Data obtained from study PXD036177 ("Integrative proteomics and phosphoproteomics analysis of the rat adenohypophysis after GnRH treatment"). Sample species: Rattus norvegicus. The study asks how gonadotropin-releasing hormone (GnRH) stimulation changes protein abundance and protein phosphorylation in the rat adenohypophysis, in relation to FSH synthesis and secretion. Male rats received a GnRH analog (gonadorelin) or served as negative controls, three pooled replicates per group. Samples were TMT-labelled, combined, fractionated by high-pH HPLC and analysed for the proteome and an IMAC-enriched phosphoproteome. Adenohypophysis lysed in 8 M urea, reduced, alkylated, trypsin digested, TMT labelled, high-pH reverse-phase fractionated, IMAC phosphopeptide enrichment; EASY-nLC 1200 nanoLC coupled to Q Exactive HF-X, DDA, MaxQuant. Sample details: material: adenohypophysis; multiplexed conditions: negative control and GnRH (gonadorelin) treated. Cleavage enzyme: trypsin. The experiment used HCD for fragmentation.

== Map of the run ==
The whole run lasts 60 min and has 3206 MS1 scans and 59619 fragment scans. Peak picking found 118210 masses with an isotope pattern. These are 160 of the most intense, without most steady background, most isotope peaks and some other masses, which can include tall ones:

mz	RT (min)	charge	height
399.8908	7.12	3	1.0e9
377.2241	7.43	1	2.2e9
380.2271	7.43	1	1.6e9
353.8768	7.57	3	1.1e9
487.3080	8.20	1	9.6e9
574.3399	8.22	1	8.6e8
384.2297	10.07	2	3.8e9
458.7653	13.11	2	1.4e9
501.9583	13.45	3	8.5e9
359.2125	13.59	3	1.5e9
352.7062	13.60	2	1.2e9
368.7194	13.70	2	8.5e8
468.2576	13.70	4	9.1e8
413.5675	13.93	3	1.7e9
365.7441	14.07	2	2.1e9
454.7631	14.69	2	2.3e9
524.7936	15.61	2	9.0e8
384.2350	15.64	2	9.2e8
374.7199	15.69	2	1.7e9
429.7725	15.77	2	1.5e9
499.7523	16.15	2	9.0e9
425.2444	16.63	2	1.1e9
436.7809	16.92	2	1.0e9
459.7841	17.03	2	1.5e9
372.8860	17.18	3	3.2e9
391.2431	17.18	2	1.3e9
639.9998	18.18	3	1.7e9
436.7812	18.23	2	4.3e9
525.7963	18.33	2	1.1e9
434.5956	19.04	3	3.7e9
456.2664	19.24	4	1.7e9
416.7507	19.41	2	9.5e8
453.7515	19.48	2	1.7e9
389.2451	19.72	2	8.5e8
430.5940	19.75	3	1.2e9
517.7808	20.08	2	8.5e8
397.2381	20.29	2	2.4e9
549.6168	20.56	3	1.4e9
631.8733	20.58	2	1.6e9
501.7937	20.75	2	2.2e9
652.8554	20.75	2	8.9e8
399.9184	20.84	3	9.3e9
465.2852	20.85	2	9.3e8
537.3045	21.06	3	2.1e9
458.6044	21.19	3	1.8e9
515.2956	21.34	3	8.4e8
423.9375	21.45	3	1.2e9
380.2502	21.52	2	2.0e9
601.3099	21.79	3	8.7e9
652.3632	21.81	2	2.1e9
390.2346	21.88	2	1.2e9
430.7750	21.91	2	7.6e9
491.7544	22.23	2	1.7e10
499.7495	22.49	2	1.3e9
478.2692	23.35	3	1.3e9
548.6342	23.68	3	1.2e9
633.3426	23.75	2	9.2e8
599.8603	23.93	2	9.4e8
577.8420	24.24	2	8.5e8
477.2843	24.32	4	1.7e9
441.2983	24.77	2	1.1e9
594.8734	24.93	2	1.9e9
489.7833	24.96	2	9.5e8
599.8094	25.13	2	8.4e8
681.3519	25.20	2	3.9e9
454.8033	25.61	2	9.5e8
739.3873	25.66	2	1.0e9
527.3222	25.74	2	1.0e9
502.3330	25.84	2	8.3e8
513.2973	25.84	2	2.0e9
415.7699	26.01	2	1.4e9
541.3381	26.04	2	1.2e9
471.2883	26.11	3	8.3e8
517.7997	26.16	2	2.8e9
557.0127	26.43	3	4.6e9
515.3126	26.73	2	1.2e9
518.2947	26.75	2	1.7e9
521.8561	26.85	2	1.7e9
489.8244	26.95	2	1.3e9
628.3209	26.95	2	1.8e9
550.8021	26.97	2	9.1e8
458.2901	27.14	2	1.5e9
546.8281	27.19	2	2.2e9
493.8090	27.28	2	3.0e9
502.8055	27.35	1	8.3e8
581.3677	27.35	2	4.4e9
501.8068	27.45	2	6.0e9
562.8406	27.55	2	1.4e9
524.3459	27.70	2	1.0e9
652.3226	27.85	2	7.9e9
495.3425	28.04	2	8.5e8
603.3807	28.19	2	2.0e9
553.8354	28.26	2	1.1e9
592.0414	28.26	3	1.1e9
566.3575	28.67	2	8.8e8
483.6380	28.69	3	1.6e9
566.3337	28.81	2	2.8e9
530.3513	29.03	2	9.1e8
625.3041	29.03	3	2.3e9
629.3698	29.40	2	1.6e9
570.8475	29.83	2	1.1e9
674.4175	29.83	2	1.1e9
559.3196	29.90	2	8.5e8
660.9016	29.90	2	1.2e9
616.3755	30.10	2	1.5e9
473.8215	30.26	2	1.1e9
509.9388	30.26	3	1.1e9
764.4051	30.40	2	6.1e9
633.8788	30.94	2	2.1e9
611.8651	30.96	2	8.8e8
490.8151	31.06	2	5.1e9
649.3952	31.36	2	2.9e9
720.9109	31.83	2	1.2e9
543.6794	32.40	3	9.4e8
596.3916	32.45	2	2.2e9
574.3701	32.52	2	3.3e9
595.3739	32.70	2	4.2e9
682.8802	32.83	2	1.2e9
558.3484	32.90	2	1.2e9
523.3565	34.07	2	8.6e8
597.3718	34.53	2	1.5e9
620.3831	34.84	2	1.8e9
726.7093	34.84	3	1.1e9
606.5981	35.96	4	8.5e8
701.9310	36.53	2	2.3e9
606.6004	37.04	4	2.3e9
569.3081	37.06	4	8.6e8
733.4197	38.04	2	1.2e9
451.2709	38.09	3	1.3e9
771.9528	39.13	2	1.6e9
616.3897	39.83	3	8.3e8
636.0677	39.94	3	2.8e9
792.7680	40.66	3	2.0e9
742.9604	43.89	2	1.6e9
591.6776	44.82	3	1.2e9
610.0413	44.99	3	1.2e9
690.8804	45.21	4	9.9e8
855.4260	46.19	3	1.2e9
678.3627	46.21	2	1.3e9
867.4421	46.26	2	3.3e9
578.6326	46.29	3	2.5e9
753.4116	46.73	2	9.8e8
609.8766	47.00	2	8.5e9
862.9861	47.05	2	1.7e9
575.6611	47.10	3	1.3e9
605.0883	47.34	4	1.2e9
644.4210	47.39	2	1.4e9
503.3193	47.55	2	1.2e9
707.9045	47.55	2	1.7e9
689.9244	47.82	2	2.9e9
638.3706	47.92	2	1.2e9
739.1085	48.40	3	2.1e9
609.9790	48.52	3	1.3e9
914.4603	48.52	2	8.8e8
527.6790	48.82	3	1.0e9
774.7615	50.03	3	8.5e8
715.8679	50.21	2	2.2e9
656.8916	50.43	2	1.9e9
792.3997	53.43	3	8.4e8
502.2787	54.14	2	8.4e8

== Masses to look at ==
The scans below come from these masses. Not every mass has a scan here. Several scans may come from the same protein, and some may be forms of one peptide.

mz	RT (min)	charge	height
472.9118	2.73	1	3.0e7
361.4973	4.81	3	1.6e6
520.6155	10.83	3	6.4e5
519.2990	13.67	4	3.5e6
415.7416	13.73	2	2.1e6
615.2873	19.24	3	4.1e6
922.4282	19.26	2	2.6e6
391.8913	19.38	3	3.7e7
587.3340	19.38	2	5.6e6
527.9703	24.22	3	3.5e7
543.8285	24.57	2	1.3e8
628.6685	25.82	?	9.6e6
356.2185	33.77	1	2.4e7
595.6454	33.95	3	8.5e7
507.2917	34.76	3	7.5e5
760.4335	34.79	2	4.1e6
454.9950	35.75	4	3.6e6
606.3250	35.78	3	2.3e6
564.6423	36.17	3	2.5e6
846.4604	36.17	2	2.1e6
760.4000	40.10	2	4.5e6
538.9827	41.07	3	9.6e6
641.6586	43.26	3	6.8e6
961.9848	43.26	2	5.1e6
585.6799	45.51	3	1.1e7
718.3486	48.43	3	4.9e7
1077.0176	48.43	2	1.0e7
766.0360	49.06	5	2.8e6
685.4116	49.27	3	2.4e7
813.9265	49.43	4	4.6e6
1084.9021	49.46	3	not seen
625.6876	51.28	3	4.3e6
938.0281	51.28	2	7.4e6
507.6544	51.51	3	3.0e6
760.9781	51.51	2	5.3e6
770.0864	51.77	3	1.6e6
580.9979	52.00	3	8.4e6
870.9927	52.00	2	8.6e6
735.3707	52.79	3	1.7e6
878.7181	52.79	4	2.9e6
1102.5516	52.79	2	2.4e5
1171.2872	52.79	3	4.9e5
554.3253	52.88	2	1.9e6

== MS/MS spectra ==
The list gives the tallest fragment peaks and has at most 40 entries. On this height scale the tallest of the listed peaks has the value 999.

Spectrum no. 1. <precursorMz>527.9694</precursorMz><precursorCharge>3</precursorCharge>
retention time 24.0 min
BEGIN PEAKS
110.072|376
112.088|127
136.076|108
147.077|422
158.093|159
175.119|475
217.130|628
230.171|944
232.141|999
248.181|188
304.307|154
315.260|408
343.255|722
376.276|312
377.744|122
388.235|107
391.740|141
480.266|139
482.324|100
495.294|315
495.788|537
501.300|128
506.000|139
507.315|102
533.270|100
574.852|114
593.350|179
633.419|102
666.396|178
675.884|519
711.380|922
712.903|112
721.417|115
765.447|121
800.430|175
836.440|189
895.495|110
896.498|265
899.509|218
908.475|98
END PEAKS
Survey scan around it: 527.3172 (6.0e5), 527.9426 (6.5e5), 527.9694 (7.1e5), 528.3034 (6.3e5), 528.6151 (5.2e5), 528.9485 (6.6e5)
Fragment ions: 232.141 [y2], 230.171 [whole tag], 343.255 [b1], 675.884 [b11^2], 175.119 [y1], 315.260 [a1], 800.430 [y8], 158.093 [y1-NH3], 391.740 [b5^2], 112.088 [imm. R-NH3], 765.447 [b5-NH3], 574.852 [b9^2], 533.270 [y5]
Putative peptide: [+229.1629]-LRPGEPGIVSN[+0.9840]GR
Conf.: 99%
Alternative assignments: nothing close

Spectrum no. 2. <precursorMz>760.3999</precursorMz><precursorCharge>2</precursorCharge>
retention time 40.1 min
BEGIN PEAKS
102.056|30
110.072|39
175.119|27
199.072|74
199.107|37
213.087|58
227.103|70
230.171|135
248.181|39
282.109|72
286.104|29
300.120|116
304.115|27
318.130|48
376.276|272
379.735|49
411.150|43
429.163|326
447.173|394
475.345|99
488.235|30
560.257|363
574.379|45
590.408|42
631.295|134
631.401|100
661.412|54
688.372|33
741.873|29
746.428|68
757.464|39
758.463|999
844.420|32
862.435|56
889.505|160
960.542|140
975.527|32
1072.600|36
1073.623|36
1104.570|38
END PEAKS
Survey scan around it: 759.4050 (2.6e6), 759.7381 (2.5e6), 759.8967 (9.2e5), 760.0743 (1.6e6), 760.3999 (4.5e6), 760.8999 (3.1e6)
Fragment ions: 758.463 [y5], 447.173 [b4], 560.257 [b5], 429.163 [b4-H2O], 376.276 [y1], 889.505 [y6], 960.542 [y7], 230.171 [whole tag], 631.295 [b6], 300.120 [b3-H2O], 475.345 [y2], 213.087 [b2-H2O], 661.412 [y4], 318.130 [b3], 1073.623 [y8], 102.056 [imm. E], 286.104 [int. SSE-H2O], 304.115 [int. SSE]
Putative peptide: [+42.0106]-TSSEIAMPGEVK[+229.1629]
Conf.: 99%
Alternative assignments: nothing close

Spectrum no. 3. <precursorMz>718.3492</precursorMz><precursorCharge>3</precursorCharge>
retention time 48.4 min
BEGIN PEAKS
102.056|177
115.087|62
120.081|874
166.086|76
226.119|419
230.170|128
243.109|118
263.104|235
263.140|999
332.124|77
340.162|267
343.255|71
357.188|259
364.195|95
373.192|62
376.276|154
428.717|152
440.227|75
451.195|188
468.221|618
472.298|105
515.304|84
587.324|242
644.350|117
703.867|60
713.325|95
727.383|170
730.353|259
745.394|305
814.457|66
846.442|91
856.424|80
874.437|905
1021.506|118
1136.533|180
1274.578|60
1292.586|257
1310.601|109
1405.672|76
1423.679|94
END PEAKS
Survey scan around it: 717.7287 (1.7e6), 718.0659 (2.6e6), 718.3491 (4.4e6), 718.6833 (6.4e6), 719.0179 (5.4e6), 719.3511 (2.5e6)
Fragment ions: 263.140 [y2], 874.437 [b6], 120.081 [imm. F], 468.221 [int. PQNQ], 226.119 [int. PQ], 745.394 [b5], 340.162 [int. PQN], 730.353 [y6], 1292.586 [b10-H2O], 587.324 [b3], 263.104 [int. FD], 1136.533 [b8], 102.056 [imm. E], 727.383 [b5-H2O], 230.170 [whole tag], 243.109 [int. QN], 1021.506 [b7], 644.350 [b4], 1310.601 [b10], 472.298 [b2], 713.325 [y6-NH3], 1423.679 [b11], 846.442 [a6], 856.424 [b6-H2O], 1405.672 [b11-H2O], 166.086 [y1], 343.255 [b1]
Putative peptide: [+229.1629]-LEDGTEFDSSLPQNQPF
Conf.: 99%
Alternative assignments: nothing close

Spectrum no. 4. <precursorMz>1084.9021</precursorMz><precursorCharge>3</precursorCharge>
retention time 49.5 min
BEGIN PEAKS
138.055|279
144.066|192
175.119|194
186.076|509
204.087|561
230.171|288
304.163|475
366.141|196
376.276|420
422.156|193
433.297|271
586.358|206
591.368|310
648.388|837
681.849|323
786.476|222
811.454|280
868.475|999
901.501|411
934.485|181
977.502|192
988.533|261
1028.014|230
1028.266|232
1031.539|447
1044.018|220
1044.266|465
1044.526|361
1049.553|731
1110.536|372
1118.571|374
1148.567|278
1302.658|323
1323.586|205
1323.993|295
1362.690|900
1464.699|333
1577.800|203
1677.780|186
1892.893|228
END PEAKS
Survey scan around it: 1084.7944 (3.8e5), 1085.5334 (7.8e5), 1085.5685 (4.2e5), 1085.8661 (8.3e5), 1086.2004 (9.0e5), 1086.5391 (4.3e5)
Fragment ions: 376.276 [y1], 1044.526 [b7], 230.171 [whole tag], 934.485 [y14^2]
Putative peptide: [+229.1629]-MITPEGWLVEPVHSNC[+57.0215]DLDNINLK[+229.1629]
Conf.: 60%
Alternative assignments: nothing close

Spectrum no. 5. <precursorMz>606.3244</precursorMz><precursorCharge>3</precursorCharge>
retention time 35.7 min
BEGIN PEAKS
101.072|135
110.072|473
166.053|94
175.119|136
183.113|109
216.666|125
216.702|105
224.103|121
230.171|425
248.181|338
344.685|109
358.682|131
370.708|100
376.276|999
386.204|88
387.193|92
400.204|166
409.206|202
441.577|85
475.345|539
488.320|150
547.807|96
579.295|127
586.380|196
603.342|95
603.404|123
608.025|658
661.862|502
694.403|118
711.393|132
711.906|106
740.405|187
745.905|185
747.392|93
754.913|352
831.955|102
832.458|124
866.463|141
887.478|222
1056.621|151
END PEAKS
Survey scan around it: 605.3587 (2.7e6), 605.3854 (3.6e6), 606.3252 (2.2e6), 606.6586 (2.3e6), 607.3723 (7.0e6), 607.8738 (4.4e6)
Fragment ions: 110.072 [imm. H], 230.171 [whole tag], 887.478 [y7], 409.206 [b5^2], 740.405 [y6], 400.204 [b5-H2O^2], 488.320 [y4], 175.119 [y1], 358.682 [b4^2], 579.295 [b3], 370.708 [y6^2], 603.342 [y5]
Putative peptide: [+229.1629]-YEGHTIFHDISLR
Conf.: 99%
Alternative assignments: nothing close

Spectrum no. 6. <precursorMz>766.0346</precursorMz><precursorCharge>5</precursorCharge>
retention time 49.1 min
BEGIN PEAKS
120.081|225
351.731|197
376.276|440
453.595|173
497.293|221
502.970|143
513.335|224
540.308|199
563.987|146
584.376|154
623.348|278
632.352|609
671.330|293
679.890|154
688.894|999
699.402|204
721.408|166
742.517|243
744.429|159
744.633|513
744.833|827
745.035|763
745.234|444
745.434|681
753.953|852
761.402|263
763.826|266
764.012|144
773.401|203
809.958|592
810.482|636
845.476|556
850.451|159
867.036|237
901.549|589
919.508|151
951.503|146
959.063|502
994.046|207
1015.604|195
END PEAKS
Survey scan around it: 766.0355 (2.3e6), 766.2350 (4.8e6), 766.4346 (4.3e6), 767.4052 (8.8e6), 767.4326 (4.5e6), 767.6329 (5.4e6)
Fragment ions: no assignments
Putative peptide: unassigned

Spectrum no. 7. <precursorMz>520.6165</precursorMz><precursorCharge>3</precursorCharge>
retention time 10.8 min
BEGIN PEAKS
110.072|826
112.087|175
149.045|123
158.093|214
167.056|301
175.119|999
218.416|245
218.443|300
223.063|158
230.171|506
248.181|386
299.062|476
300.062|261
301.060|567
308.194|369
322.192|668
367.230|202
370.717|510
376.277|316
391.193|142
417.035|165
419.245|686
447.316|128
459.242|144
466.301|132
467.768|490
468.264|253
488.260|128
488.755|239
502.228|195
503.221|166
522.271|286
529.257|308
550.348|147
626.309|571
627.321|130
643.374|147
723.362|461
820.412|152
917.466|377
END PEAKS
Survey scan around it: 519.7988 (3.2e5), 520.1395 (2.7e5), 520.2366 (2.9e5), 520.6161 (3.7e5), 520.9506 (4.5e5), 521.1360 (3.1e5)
Fragment ions: 175.119 [y1], 419.245 [b5^2], 322.192 [b3^2], 626.309 [y5], 370.717 [b4^2], 230.171 [whole tag], 467.768 [b6^2], 723.362 [y6], 917.466 [y8], 529.257 [y4], 158.093 [y1-NH3], 112.087 [imm. R-NH3], 820.412 [y7], 643.374 [b3], 459.242 [y8^2]
Putative peptide: [+229.1629]-RQEPPPPPPC[+57.0215]R
Conf.: 99%
Alternative assignments: nothing close

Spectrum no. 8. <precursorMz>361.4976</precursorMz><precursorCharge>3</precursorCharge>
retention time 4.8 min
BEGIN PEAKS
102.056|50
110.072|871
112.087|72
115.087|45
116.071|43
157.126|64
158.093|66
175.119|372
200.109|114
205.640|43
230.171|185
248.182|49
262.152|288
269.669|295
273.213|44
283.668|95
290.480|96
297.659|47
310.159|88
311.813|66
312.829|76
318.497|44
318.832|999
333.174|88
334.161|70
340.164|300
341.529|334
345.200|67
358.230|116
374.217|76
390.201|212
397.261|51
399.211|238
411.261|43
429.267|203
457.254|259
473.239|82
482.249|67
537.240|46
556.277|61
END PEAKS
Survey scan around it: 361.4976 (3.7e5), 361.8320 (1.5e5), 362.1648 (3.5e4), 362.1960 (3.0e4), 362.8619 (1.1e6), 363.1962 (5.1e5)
Fragment ions: no assignments
Putative peptide: unassigned

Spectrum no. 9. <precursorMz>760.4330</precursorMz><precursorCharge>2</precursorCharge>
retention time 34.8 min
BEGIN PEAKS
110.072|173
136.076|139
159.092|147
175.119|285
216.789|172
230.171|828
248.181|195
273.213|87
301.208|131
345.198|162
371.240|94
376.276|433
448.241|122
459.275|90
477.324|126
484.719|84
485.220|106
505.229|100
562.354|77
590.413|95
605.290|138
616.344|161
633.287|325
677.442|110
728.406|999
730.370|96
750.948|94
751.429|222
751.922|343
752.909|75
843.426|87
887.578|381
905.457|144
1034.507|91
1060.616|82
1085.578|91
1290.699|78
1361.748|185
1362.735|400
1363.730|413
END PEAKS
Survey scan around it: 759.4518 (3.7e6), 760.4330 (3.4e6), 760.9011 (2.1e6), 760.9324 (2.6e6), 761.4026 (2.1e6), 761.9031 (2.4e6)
Fragment ions: 230.171 [whole tag], 376.276 [y1], 887.578 [y6], 751.922 [precursor-NH3^2], 633.287 [b3], 751.429 [precursor-H2O^2], 345.198 [b1], 605.290 [a3], 477.324 [y2], 677.442 [y4], 505.229 [b2], 590.413 [y3], 843.426 [b5]
Putative peptide: [+229.1629]-DC[+57.0215]QPLSLTK[+229.1629]
Conf.: 99%
Alternative assignments: nothing close

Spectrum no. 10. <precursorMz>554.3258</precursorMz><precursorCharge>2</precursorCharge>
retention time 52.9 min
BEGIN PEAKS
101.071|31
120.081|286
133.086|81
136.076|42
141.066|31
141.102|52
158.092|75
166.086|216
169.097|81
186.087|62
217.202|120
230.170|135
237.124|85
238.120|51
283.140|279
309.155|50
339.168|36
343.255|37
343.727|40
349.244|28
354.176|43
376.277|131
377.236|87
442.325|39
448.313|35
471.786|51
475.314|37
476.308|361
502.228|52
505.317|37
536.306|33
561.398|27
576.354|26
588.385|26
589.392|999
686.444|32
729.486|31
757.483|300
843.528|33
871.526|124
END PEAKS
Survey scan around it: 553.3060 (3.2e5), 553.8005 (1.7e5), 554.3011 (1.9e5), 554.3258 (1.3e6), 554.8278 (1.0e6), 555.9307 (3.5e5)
Fragment ions: 589.392 [b3], 476.308 [b2], 757.483 [b5], 120.081 [imm. F], 283.140 [int. PAN], 166.086 [y1], 230.170 [whole tag], 871.526 [b6], 377.236 [b1], 237.124 [y2], 169.097 [int. PA], 158.092 [int. AN-CO], 186.087 [int. AN], 502.228 [y5-NH3], 141.102 [int. PA-CO], 354.176 [int. PANA], 448.313 [a2], 843.528 [a6], 686.444 [b4], 729.486 [a5], 349.244 [a1], 561.398 [a3]
Putative peptide: [+229.1629]-FVLPANAF
Conf.: 99%
Alternative assignments: nothing close

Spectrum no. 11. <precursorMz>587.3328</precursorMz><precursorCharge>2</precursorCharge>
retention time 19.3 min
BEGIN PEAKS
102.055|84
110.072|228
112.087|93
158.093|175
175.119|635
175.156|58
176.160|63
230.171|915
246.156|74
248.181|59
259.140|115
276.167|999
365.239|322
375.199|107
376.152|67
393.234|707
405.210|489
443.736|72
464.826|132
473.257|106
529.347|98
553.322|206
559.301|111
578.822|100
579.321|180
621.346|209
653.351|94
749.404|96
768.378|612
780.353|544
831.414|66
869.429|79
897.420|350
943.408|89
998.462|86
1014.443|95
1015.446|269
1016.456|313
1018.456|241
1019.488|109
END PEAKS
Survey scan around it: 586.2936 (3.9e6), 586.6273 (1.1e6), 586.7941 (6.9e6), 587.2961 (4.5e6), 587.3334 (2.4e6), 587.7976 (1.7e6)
Fragment ions: 230.171 [whole tag], 175.119 [y1], 110.072 [imm. H], 621.346 [b3], 553.322 [y4], 158.093 [y1-NH3], 578.822 [precursor-NH3^2], 749.404 [b4], 112.087 [imm. R-NH3], 869.429 [b5-NH3], 443.736 [b5^2], 831.414 [y6]
Putative peptide: [+229.1629]-LYDQHIR
Conf.: 98%
Alternative assignments: nothing close

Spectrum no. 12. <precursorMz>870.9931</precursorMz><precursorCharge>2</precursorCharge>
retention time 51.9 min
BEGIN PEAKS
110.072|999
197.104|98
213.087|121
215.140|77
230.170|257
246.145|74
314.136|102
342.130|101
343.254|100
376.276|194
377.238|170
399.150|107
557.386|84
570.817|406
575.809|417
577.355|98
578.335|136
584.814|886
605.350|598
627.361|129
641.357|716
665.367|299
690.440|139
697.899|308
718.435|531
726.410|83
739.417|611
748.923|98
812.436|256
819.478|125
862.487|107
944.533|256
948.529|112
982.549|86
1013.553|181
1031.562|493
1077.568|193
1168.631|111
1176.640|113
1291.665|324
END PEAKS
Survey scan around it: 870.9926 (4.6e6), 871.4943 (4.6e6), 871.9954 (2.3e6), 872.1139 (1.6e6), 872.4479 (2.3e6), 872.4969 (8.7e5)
Fragment ions: 110.072 [imm. H], 584.814 [b8^2], 641.357 [b9^2], 739.417 [b11-H2O^2], 605.350 [b3], 718.435 [b4], 1031.562 [b7], 575.809 [b8-H2O^2], 697.899 [b10^2], 230.170 [whole tag], 944.533 [b6], 1013.553 [b7-H2O], 377.238 [b1], 690.440 [a4], 1168.631 [b8], 314.136 [int. PES], 577.355 [a3], 215.140 [int. LT], 246.145 [y2]
Putative peptide: [+229.1629]-FLDIPESHLLTLN
Conf.: 99%
Alternative assignments: nothing close

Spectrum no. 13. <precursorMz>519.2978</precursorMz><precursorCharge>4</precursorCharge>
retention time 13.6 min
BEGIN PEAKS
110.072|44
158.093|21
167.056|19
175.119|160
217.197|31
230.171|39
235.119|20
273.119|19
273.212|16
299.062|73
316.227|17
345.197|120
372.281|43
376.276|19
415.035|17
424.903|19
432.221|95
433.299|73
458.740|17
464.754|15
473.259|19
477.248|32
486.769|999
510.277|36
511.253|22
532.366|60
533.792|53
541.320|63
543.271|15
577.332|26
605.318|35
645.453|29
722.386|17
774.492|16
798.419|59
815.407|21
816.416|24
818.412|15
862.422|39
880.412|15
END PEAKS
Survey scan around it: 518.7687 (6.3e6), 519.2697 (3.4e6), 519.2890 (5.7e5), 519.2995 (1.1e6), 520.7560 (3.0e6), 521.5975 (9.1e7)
Fragment ions: 345.197 [b1], 433.299 [y2], 532.366 [y3], 533.792 [b7^2], 110.072 [imm. H], 230.171 [whole tag], 477.248 [b10^3], 645.453 [y4], 577.332 [y13^3], 376.276 [y1], 774.492 [y5]
Putative peptide: [+229.1629]-DPPHRPHPHELVGK[+229.1629]
Conf.: 99%
Alternative assignments: nothing close

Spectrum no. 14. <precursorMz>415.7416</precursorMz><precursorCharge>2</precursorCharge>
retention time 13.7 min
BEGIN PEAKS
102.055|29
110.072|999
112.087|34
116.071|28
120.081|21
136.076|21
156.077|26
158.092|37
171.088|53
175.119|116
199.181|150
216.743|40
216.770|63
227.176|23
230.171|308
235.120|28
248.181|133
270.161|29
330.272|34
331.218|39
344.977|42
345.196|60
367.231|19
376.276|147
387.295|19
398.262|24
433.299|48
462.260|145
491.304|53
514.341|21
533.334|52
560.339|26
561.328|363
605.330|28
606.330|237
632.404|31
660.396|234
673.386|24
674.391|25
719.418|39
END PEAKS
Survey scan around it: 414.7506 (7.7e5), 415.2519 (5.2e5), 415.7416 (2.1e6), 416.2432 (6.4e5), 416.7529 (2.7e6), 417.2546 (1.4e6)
Fragment ions: no assignments
Putative peptide: no peptide assigned

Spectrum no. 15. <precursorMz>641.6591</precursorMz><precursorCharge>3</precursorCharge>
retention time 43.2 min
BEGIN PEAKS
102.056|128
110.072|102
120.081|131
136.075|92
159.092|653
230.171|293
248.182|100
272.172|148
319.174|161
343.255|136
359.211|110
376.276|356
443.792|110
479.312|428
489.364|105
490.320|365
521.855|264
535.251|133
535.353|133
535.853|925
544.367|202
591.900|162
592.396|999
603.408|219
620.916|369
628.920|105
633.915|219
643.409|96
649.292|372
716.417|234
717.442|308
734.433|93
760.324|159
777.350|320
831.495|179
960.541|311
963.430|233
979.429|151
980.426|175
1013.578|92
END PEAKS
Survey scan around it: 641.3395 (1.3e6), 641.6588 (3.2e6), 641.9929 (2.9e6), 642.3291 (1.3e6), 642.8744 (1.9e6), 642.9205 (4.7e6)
Fragment ions: 159.092 [imm. W], 649.292 [y6], 490.320 [b2], 777.350 [y7], 960.541 [b6], 230.171 [whole tag], 963.430 [y8], 603.408 [b3], 831.495 [b5], 319.174 [y3], 760.324 [y7-NH3], 343.255 [b1], 535.251 [y5], 120.081 [imm. F], 102.056 [imm. E]
Putative peptide: [+229.1629]-IFINNEWQNSESGR
Conf.: 99%
Alternative assignments: nothing close

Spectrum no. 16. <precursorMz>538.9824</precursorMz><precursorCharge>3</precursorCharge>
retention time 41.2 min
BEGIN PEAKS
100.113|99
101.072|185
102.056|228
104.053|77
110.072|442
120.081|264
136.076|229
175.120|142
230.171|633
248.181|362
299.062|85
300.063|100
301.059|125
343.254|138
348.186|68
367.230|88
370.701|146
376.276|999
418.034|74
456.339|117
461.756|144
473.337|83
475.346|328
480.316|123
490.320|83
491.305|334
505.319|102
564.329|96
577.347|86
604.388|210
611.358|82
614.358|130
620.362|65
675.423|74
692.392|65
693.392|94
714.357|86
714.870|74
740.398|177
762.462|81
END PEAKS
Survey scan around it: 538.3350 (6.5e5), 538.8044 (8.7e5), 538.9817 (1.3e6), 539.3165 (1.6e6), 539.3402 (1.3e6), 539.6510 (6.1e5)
Fragment ions: 376.276 [y1], 230.171 [whole tag], 110.072 [imm. H], 491.305 [y2], 102.056 [imm. E], 604.388 [y3], 740.398 [b4], 370.701 [b4^2], 461.756 [b6-H2O^2], 480.316 [b2], 367.230 [b1], 611.358 [b3], 762.462 [y5], 104.053 [imm. M], 675.423 [y4]
Putative peptide: [+229.1629]-HLMELSALDK[+229.1629]
Conf.: 99%
Alternative assignments: nothing close

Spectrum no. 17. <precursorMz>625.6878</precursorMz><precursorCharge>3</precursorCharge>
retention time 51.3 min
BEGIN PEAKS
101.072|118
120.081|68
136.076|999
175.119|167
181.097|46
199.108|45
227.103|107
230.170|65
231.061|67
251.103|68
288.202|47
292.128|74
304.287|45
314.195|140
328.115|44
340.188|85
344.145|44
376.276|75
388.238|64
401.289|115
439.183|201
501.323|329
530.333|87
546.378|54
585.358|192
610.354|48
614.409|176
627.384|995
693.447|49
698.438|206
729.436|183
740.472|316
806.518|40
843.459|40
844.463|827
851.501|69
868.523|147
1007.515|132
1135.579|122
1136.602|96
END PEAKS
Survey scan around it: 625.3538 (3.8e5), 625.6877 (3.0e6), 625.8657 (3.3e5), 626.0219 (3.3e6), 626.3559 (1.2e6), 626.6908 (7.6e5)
Fragment ions: 136.076 [imm. Y], 627.384 [y5], 844.463 [b6], 501.323 [b3], 740.472 [y6], 729.436 [b5], 614.409 [b4], 175.119 [y1], 868.523 [y7], 314.195 [y5^2], 1007.515 [b7], 1135.579 [b8], 101.072 [imm. Q], 401.289 [y3], 227.103 [int. PE], 530.333 [y4], 340.188 [int. LPE], 292.128 [int. YQ], 851.501 [y7-NH3], 231.061 [int. DD], 230.170 [whole tag], 388.238 [b2], 610.354 [y5-NH3], 288.202 [y2], 199.108 [int. PE-CO], 344.145 [int. LDD]
Putative peptide: [+229.1629]-ASLLDDYQLPEILR
Conf.: 99%
Alternative assignments: nothing close

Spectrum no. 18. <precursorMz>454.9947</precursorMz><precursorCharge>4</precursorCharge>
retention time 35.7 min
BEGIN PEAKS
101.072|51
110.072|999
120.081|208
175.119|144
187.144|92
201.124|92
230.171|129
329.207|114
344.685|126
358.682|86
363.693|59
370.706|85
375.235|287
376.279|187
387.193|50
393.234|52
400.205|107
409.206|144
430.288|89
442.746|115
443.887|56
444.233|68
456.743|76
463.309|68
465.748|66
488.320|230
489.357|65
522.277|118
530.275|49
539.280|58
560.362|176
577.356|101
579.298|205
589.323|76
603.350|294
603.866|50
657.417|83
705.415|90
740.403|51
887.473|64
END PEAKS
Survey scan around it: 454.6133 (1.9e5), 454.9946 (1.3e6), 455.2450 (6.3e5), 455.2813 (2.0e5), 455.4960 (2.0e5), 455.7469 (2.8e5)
The same neutral mass as scan 5, in a different charge state and at about the same time. The peaks in common include scan 5's b4^2, b5^2, y1, y4, y5, y6, y6^2 and y7.
Fragment ions: 110.072 [imm. H], 603.350 [y5], 375.235 [y3], 488.320 [y4], 120.081 [imm. F], 579.298 [b3], 409.206 [b5^2], 175.119 [y1], 230.171 [whole tag], 522.277 [b2], 201.124 [int. IS], 358.682 [b4^2], 370.706 [y6^2], 456.743 [b6-H2O^2], 465.748 [b6^2], 887.473 [y7], 539.280 [b7^2], 443.887 [b9^3], 393.234 [b1], 740.403 [y6], 530.275 [b7-H2O^2]
Putative peptide: [+229.1629]-YEGHTIFHDISLR
Conf.: 99%
Alternative assignments: nothing close

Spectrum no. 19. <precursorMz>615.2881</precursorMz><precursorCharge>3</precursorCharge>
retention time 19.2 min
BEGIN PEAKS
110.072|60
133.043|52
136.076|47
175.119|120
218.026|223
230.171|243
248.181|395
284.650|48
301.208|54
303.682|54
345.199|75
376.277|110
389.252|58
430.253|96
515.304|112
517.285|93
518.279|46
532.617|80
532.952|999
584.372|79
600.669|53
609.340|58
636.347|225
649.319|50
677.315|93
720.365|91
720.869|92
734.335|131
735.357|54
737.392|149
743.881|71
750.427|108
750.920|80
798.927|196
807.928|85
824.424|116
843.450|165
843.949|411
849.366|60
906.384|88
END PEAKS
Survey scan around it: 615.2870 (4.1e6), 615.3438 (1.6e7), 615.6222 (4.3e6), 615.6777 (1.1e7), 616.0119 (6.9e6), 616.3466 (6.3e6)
Fragment ions: 230.171 [whole tag], 636.347 [y5], 737.392 [y6], 734.335 [b5], 175.119 [y1], 824.424 [y7], 430.253 [b2], 677.315 [b4], 517.285 [b3], 720.365 [y6-NH3], 906.384 [b7], 849.366 [b6], 301.208 [b1], 133.043 [imm. C(cam)], 649.319 [a4], 136.076 [imm. Y]
Putative peptide: [+229.1629]-AESC[+57.0215]GN[+0.9840]GNSTGYQIR
Conf.: 90%
Alternative assignments: nothing close

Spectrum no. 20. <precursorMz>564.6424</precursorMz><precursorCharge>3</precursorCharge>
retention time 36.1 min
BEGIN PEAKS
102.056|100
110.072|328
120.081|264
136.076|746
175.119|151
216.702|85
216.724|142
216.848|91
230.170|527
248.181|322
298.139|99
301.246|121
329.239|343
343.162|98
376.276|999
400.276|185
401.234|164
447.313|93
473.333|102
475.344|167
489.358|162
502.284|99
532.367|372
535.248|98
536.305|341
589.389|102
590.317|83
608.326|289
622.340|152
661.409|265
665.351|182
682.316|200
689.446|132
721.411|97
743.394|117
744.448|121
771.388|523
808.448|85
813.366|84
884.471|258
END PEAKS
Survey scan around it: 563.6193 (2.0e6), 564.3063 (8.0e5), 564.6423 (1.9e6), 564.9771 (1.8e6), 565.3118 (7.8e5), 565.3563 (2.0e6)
Fragment ions: 376.276 [y1], 136.076 [imm. Y], 230.170 [whole tag], 771.388 [b4], 532.367 [y3], 608.326 [b3], 661.409 [y4], 884.471 [b5], 475.344 [y2], 744.448 [y5-CH4SO], 743.394 [a4], 102.056 [imm. E], 808.448 [y5], 590.317 [b3-H2O]
Putative peptide: [+229.1629]-YQSYIM[+15.9949]EGVK[+229.1629]
Conf.: 99%
Alternative assignments: nothing close

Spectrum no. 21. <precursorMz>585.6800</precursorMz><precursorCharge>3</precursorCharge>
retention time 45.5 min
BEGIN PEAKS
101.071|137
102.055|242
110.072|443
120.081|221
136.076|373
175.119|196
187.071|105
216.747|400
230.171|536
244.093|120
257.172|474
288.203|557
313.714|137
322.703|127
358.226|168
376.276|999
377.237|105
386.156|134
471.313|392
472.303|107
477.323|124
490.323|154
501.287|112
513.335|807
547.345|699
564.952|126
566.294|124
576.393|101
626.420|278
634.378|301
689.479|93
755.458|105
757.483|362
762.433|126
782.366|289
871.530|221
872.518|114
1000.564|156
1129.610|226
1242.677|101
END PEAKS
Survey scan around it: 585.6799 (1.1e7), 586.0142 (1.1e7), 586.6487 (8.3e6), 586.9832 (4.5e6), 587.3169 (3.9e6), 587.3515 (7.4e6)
Fragment ions: 376.276 [y1], 513.335 [y2], 547.345 [b3], 230.171 [whole tag], 257.172 [y2^2], 110.072 [imm. H], 757.483 [b5], 626.420 [y3], 102.055 [imm. E], 1129.610 [b8], 120.081 [imm. F], 871.530 [b6], 1000.564 [b7], 490.323 [b2], 313.714 [y3^2], 244.093 [int. NE], 377.237 [b1], 755.458 [y4]
Putative peptide: [+229.1629]-FLGPLNEELHK[+229.1629]
Conf.: 99%
Alternative assignments: nothing close
Another precursor seems to contribute: [+229.1629]-QLYQTLTDYDIR (3+), giving 175.119 [y1], 288.203 [y2], 471.313 [b2], 566.294 [y4], 634.378 [b3], 762.433 [b4], 782.366 [y6]

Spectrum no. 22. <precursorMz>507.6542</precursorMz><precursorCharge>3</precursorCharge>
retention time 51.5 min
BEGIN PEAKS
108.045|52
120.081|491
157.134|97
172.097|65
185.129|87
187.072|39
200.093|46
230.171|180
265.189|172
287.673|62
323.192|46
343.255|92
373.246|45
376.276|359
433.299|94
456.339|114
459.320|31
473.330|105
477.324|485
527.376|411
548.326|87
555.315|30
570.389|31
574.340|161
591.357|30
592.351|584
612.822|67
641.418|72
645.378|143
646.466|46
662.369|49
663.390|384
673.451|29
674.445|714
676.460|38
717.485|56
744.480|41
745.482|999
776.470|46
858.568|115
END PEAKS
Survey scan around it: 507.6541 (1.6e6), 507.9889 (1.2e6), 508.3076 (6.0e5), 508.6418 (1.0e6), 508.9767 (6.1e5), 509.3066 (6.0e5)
Fragment ions: 745.482 [b5], 674.445 [b4], 592.351 [y3], 120.081 [imm. F], 477.324 [y2], 527.376 [b3], 663.390 [y4], 376.276 [y1], 230.171 [whole tag], 574.340 [y3-H2O], 645.378 [y4-H2O], 858.568 [b6], 456.339 [b2], 157.134 [int. LA-CO], 343.255 [b1], 185.129 [int. LA], 287.673 [y3-H2O^2], 717.485 [a5], 776.470 [y5], 323.192 [y4-H2O^2], 187.072 [int. AD]
Putative peptide: [+229.1629]-LLAFALADTK[+229.1629]
Conf.: 99%
Alternative assignments: nothing close

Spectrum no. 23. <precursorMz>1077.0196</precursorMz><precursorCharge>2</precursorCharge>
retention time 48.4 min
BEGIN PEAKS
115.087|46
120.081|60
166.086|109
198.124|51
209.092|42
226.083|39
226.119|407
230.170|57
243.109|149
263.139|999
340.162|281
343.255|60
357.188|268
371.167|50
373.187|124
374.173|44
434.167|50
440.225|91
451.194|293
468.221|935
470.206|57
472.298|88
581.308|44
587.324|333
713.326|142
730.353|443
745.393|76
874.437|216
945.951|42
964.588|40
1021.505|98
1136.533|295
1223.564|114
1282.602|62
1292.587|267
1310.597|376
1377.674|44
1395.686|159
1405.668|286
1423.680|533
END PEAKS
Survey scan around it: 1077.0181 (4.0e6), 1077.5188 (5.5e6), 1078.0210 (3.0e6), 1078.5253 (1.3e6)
Same neutral mass as scan 3, at another charge and at about the same time. Recurring here: that scan's b6, b7, b8, b10, b11, y1, y2 and y6.
Fragment ions: 263.139 [y2], 468.221 [int. PQNQ], 1423.680 [b11], 730.353 [y6], 226.119 [int. PQ], 1310.597 [b10], 587.324 [b3], 1136.533 [b8], 1405.668 [b11-H2O], 340.162 [int. PQN], 1292.587 [b10-H2O], 874.437 [b6], 1395.686 [a11], 243.109 [int. QN], 713.326 [y6-NH3], 373.187 [y3-H2O], 1223.564 [b9], 166.086 [y1], 1021.505 [b7], 472.298 [b2], 745.393 [b5], 1282.602 [a10], 343.255 [b1], 120.081 [imm. F], 230.170 [whole tag], 198.124 [int. PQ-CO], 371.167 [int. QNQ], 374.173 [y3-NH3]
Putative peptide: [+229.1629]-LEDGTEFDSSLPQNQPF
Conf.: 99%
Alternative assignments: nothing close

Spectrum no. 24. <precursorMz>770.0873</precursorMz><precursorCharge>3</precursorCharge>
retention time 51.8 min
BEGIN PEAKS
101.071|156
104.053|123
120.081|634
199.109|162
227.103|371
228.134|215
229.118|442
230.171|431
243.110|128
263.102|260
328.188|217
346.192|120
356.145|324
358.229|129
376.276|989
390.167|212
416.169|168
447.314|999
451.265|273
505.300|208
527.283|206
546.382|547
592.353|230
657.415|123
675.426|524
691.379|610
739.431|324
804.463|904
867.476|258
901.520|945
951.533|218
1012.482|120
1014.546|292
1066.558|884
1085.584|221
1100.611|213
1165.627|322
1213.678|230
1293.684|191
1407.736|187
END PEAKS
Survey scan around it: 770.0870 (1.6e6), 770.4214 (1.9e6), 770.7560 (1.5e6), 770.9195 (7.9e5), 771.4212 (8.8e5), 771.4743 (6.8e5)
Fragment ions: 447.314 [y2], 376.276 [y1], 901.520 [y6], 804.463 [b4], 1066.558 [b6], 120.081 [imm. F], 691.379 [b3], 546.382 [y3], 675.426 [y4], 229.118 [int. EV], 230.171 [whole tag], 227.103 [int. PE], 356.145 [int. PEE], 1165.627 [b7], 451.265 [y6^2], 263.102 [int. FD], 951.533 [b5], 228.134 [int. VQ], 505.300 [b2], 1293.684 [b8], 1407.736 [b9], 199.109 [int. PE-CO], 101.071 [imm. Q], 358.229 [b1], 243.110 [int. QN], 657.415 [y4-H2O]
Putative peptide: [+229.1629]-QFWIFDVQNPEEVAK[+229.1629]
Conf.: 99%
Alternative assignments: nothing close

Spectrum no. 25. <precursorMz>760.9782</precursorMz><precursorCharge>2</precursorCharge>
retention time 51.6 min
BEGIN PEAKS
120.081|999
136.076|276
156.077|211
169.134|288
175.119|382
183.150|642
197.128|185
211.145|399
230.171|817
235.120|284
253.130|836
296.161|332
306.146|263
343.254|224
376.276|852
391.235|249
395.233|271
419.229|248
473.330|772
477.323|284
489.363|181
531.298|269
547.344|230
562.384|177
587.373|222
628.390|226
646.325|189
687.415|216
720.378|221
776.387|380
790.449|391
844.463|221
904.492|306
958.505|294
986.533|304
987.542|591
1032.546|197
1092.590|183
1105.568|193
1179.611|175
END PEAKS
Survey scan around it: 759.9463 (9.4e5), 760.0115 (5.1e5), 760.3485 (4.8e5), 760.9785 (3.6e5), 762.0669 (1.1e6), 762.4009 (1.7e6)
The same neutral mass as scan 22, in a different charge state and at about the same time. Shared peaks include that scan's b1, y1 and y2.
Fragment ions: 120.081 [imm. F], 376.276 [y1], 230.171 [whole tag], 477.323 [y2], 343.254 [b1]
Putative peptide: [+229.1629]-LLAFALADTK[+229.1629]
Conf.: 60%
Alternative assignments: nothing close

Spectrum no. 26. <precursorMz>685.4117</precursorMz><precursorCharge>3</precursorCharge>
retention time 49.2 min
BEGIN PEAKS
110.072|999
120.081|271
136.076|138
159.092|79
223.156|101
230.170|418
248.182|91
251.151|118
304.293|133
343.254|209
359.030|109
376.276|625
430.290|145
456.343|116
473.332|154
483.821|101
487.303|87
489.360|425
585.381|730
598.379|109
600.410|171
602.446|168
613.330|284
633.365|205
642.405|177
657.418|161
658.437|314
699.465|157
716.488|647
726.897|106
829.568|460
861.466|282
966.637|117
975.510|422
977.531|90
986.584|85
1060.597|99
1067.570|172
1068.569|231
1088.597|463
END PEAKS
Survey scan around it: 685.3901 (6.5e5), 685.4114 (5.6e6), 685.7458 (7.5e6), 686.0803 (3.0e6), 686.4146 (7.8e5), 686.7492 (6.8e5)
Fragment ions: 110.072 [imm. H], 716.488 [y4], 376.276 [y1], 1088.597 [b8], 829.568 [y5], 489.360 [y2], 975.510 [b7], 230.170 [whole tag], 613.330 [b9^2], 861.466 [b6], 120.081 [imm. F], 633.365 [b4], 602.446 [y3], 699.465 [y4-NH3], 251.151 [int. IH], 966.637 [y6], 726.897 [b11^2], 483.821 [y6^2], 223.156 [int. IH-CO], 1060.597 [a8]
Putative peptide: [+229.1629]-AGQFLDNIHINLLK[+229.1629]
Conf.: 99%
Alternative assignments: nothing close

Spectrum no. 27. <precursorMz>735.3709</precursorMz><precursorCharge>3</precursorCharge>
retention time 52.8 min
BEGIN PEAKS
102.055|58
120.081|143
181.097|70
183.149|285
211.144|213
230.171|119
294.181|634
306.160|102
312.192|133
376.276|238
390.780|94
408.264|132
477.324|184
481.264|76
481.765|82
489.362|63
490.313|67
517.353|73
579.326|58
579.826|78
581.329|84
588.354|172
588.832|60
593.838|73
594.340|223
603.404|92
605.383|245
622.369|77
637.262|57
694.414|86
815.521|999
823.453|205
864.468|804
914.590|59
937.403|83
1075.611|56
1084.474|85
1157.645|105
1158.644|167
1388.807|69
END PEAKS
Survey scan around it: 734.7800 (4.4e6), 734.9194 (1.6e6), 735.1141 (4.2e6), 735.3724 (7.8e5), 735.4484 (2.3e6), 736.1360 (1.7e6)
Fragment ions: 823.453 [b5], 120.081 [imm. F], 230.171 [whole tag], 306.160 [y2], 694.414 [b4], 1084.474 [y9], 581.329 [b3], 937.403 [y8], 102.055 [imm. E], 637.262 [y5]
Putative peptide: [+229.1629]-GFFIEPTVFSNVTDDMR
Conf.: 90%
Alternative assignments: nothing close
Another precursor seems to contribute: [+229.1629]-GSLTFEPLTLVPIQTK[+229.1629] (3+), giving 376.276 [y1], 477.324 [y2], 588.354 [b4], 605.383 [y3], 815.521 [y5], 864.468 [b6], 914.590 [y6]

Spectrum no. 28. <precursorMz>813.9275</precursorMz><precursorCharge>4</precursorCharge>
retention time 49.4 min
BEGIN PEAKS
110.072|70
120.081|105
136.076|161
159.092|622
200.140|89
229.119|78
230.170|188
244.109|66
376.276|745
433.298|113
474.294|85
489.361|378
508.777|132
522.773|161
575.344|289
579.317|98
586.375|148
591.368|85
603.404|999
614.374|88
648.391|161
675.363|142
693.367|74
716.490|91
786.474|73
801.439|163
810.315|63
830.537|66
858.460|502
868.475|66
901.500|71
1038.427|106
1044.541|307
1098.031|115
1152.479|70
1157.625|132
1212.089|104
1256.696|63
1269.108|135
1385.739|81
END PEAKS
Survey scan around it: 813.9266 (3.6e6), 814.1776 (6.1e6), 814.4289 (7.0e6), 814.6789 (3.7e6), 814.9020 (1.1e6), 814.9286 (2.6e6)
Fragment ions: 603.404 [y3], 376.276 [y1], 159.092 [imm. W], 858.460 [b6], 489.361 [y2], 1044.541 [b7], 575.344 [b3], 230.170 [whole tag], 801.439 [b5], 586.375 [y3-NH3], 1269.108 [b20^2], 1157.625 [b8], 1098.031 [b17^2], 1212.089 [b19^2], 716.490 [y4], 474.294 [b2], 1385.739 [b10], 229.119 [int. VE], 110.072 [imm. H], 830.537 [y5], 244.109 [int. GW], 1256.696 [b9]
Putative peptide: [+229.1629]-MITPEGWLVEPVHSNC[+57.0215]DLDNINLK[+229.1629]
Conf.: 99%
Alternative assignments: nothing close

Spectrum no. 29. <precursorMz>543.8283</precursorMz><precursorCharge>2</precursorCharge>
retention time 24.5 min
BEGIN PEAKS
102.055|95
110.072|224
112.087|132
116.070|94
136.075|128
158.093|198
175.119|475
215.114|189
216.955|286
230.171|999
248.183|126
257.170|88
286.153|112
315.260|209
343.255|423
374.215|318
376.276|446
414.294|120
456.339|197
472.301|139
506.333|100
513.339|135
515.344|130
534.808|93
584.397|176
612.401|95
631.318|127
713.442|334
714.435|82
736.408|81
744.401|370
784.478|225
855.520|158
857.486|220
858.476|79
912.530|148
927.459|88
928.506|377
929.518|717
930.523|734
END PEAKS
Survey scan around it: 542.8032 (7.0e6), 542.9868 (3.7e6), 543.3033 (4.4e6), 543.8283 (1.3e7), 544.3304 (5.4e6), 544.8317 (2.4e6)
Fragment ions: 230.171 [whole tag], 175.119 [y1], 343.255 [b1], 744.401 [y7], 713.442 [b4], 374.215 [y4], 784.478 [b5], 315.260 [a1], 158.093 [y1-NH3], 456.339 [b2], 215.114 [y2-NH3], 584.397 [b3], 855.520 [b6], 912.530 [b7], 112.087 [imm. R-NH3], 631.318 [y6], 286.153 [y3-NH3], 102.055 [imm. E]
Putative peptide: [+229.1629]-LIQEAAGR
Conf.: 99%
Alternative assignments: nothing close

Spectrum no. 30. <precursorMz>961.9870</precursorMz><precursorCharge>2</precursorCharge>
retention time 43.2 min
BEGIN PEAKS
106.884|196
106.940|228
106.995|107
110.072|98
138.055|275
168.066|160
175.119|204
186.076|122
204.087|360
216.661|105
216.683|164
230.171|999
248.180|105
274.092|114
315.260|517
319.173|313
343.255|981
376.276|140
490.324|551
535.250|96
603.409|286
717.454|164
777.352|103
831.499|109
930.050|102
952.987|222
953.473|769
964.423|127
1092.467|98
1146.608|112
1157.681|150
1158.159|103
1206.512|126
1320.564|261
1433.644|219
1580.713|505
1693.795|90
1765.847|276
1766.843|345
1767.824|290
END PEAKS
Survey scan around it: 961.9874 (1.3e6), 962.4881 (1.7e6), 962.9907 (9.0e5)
The same neutral mass as scan 15, in a different charge state and at about the same time. Recurring here: scan 15's b1, b2, b3, b5, y3, y5 and y7.
Fragment ions: 230.171 [whole tag], 343.255 [b1], 953.473 [precursor-NH3^2], 490.324 [b2], 315.260 [a1], 1580.713 [y13], 319.173 [y3], 603.409 [b3], 1320.564 [y11], 952.987 [precursor-H2O^2], 1433.644 [y12], 175.119 [y1], 717.454 [b4], 1206.512 [y10], 1146.608 [b7], 831.499 [b5], 777.352 [y7], 1092.467 [y9], 535.250 [y5]
Putative peptide: [+229.1629]-IFINNEWQNSESGR
Conf.: 99%
Alternative assignments: nothing close

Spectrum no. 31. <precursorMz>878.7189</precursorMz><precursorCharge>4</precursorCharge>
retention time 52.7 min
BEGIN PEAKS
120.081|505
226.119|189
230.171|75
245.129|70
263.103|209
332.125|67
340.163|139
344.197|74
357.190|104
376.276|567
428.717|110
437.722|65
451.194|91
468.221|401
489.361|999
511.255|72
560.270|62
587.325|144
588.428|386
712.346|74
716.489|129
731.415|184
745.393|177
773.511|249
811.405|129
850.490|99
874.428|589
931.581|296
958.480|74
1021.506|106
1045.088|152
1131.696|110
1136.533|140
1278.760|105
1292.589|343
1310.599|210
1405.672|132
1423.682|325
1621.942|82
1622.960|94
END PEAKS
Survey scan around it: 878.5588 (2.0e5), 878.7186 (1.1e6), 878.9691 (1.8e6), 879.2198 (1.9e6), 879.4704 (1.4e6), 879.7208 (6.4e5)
Relative to scan 3, this peptide measures about 1358.82 Da heavier. The peaks in common include scan 3's b3, b5, b7, b8, b10 and b11. Shifted by that mass: that scan's y2 to 1621.942 (y13 here).
Fragment ions: 489.361 [y2], 376.276 [y1], 120.081 [imm. F], 468.221 [int. PQNQ], 588.428 [y3], 1292.589 [b10-H2O], 1423.682 [b11], 931.581 [y7], 773.511 [y5], 1310.599 [b10], 263.103 [int. FD], 226.119 [int. PQ], 745.393 [b5], 1045.088 [y17^2], 587.325 [b3], 1136.533 [b8], 340.163 [int. PQN], 1405.672 [b11-H2O], 716.489 [y4], 1131.696 [y9], 1021.506 [b7], 1278.760 [y10], 1621.942 [y13], 230.171 [whole tag], 712.346 [int. PQNQPF], 344.197 [int. PFV], 245.129 [int. PF]
Putative peptide: [+229.1629]-LEDGTEFDSSLPQNQPFVFSLGTGQVIK[+229.1629]
Conf.: 99%
Alternative assignments: nothing close

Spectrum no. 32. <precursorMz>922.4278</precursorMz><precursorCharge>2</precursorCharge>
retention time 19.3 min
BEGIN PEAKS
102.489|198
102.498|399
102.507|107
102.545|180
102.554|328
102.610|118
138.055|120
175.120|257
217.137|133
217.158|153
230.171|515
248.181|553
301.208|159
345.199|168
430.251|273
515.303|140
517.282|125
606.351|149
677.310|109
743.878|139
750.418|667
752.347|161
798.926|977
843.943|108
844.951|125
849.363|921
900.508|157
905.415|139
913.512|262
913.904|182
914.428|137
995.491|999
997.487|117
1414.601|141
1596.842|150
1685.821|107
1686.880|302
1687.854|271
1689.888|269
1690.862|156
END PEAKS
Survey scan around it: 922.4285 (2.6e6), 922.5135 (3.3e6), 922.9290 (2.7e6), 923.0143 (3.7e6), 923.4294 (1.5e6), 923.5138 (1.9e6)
Same neutral mass as scan 19, at another charge and at about the same time. Shared peaks include scan 19's b1, b2, b3, b4, b6 and y1.
Fragment ions: 995.491 [y9], 849.363 [b6], 230.171 [whole tag], 430.251 [b2], 175.120 [y1], 301.208 [b1], 1414.601 [y13], 517.282 [b3], 677.310 [b4]
Putative peptide: [+229.1629]-AESC[+57.0215]GN[+0.9840]GNSTGYQIR
Conf.: 85%
Alternative assignments: nothing close

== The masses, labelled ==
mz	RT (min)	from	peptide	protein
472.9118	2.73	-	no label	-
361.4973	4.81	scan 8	no label	-
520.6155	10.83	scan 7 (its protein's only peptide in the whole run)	[+229.1629]-RQEPPPPPPC[+57.0215]R	Was (rests on one peptide)
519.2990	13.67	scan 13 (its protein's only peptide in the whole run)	[+229.1629]-DPPHRPHPHELVGK[+229.1629]	Rela (rests on one peptide)
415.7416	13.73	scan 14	no label	-
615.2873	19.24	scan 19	[+229.1629]-AESC[+57.0215]GN[+0.9840]GNSTGYQIR	Dhx36
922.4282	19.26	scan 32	[+229.1629]-AESC[+57.0215]GN[+0.9840]GNSTGYQIR	Dhx36
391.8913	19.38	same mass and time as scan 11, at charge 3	[+229.1629]-LYDQHIR	Trim2
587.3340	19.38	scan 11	[+229.1629]-LYDQHIR	Trim2
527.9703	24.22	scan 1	[+229.1629]-LRPGEPGIVSN[+0.9840]GR	UDP-glucose glycoprotein glucosyltransferase 2 (A0A8I6AAP2)
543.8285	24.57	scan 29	[+229.1629]-LIQEAAGR	Aldh1a2
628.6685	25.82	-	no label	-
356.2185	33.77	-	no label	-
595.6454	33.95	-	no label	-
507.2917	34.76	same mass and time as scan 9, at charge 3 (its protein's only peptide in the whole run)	[+229.1629]-DC[+57.0215]QPLSLTK[+229.1629]	Hectd4 (rests on one peptide)
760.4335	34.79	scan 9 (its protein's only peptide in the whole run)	[+229.1629]-DC[+57.0215]QPLSLTK[+229.1629]	Hectd4 (rests on one peptide)
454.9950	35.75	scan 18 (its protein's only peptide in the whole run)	[+229.1629]-YEGHTIFHDISLR	Mrps5 (rests on one peptide)
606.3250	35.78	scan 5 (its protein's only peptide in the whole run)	[+229.1629]-YEGHTIFHDISLR	Mrps5 (rests on one peptide)
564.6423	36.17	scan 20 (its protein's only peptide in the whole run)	[+229.1629]-YQSYIM[+15.9949]EGVK[+229.1629]	Rnf114 (rests on one peptide)
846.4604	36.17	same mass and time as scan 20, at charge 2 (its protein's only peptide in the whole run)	[+229.1629]-YQSYIM[+15.9949]EGVK[+229.1629]	Rnf114 (rests on one peptide)
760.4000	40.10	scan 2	[+42.0106]-TSSEIAMPGEVK[+229.1629]	Aldh1a2
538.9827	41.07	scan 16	[+229.1629]-HLMELSALDK[+229.1629]	Dhx36
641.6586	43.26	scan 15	[+229.1629]-IFINNEWQNSESGR	Aldh1a2
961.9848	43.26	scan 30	[+229.1629]-IFINNEWQNSESGR	Aldh1a2
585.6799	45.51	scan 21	[+229.1629]-FLGPLNEELHK[+229.1629]	UDP-glucose glycoprotein glucosyltransferase 2 (A0A8I6AAP2)
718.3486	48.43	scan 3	[+229.1629]-LEDGTEFDSSLPQNQPF	Fkbp2
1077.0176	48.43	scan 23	[+229.1629]-LEDGTEFDSSLPQNQPF	Fkbp2
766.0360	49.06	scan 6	no label	-
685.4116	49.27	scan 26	[+229.1629]-AGQFLDNIHINLLK[+229.1629]	UDP-glucose glycoprotein glucosyltransferase 2 (A0A8I6AAP2)
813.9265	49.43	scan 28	[+229.1629]-MITPEGWLVEPVHSNC[+57.0215]DLDNINLK[+229.1629]	UDP-glucose glycoprotein glucosyltransferase 2 (A0A8I6AAP2)
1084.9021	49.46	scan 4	[+229.1629]-MITPEGWLVEPVHSNC[+57.0215]DLDNINLK[+229.1629] (uncertain)	UDP-glucose glycoprotein glucosyltransferase 2 (A0A8I6AAP2), if the peptide is right
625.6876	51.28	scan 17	[+229.1629]-ASLLDDYQLPEILR	Dhx36
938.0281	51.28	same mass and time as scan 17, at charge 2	[+229.1629]-ASLLDDYQLPEILR	Dhx36
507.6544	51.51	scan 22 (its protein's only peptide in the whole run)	[+229.1629]-LLAFALADTK[+229.1629]	Anapc4 (rests on one peptide)
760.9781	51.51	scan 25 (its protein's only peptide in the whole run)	[+229.1629]-LLAFALADTK[+229.1629] (uncertain)	Anapc4, if the peptide is right (rests on one peptide)
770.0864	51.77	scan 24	[+229.1629]-QFWIFDVQNPEEVAK[+229.1629]	Cd36
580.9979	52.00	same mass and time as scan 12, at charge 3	[+229.1629]-FLDIPESHLLTLN	UDP-glucose glycoprotein glucosyltransferase 2 (A0A8I6AAP2)
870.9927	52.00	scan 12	[+229.1629]-FLDIPESHLLTLN	UDP-glucose glycoprotein glucosyltransferase 2 (A0A8I6AAP2)
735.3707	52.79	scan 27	[+229.1629]-GFFIEPTVFSNVTDDMR	Aldh1a2
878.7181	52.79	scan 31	[+229.1629]-LEDGTEFDSSLPQNQPFVFSLGTGQVIK[+229.1629]	Fkbp2
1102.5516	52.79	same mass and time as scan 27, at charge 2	[+229.1629]-GFFIEPTVFSNVTDDMR	Aldh1a2
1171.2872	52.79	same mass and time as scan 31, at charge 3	[+229.1629]-LEDGTEFDSSLPQNQPFVFSLGTGQVIK[+229.1629]	Fkbp2
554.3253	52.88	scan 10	[+229.1629]-FVLPANAF	Cd36

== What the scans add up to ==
- Scans 1, 12, 21, 26 and 28: 5 peptides of UDP-glucose glycoprotein glucosyltransferase 2 (ENSRNOG00000063112, A0A8I6AAP2). These scans cover residues 94-107, 872-895 and 1045-1081 of its 1519 residues. Scan 4 may belong here too.
- Scans 2, 15, 27, 29 and 30: 4 peptides of Retinal dehydrogenase 2 (Aldh1a2, Q63639). These scans cover residues 2-13, 40-53, 270-277 and 396-412 of its 518 residues.
- Scans 3, 23 and 31: 2 peptides of peptidylprolyl isomerase (Fkbp2, D3ZZR9). These scans cover residues 120-147 of its 202 residues.
- Scans 10 and 24: 2 peptides of Platelet glycoprotein 4 (Cd36, Q07969). These scans cover residues 64-78 and 293-300 of its 472 residues.
- Scans 16, 17, 19 and 32: 3 peptides of ATP-dependent DNA/RNA helicase DHX36 (Dhx36, D4A2Z8). These scans cover residues 273-287, 612-625 and 665-674 of its 1000 residues.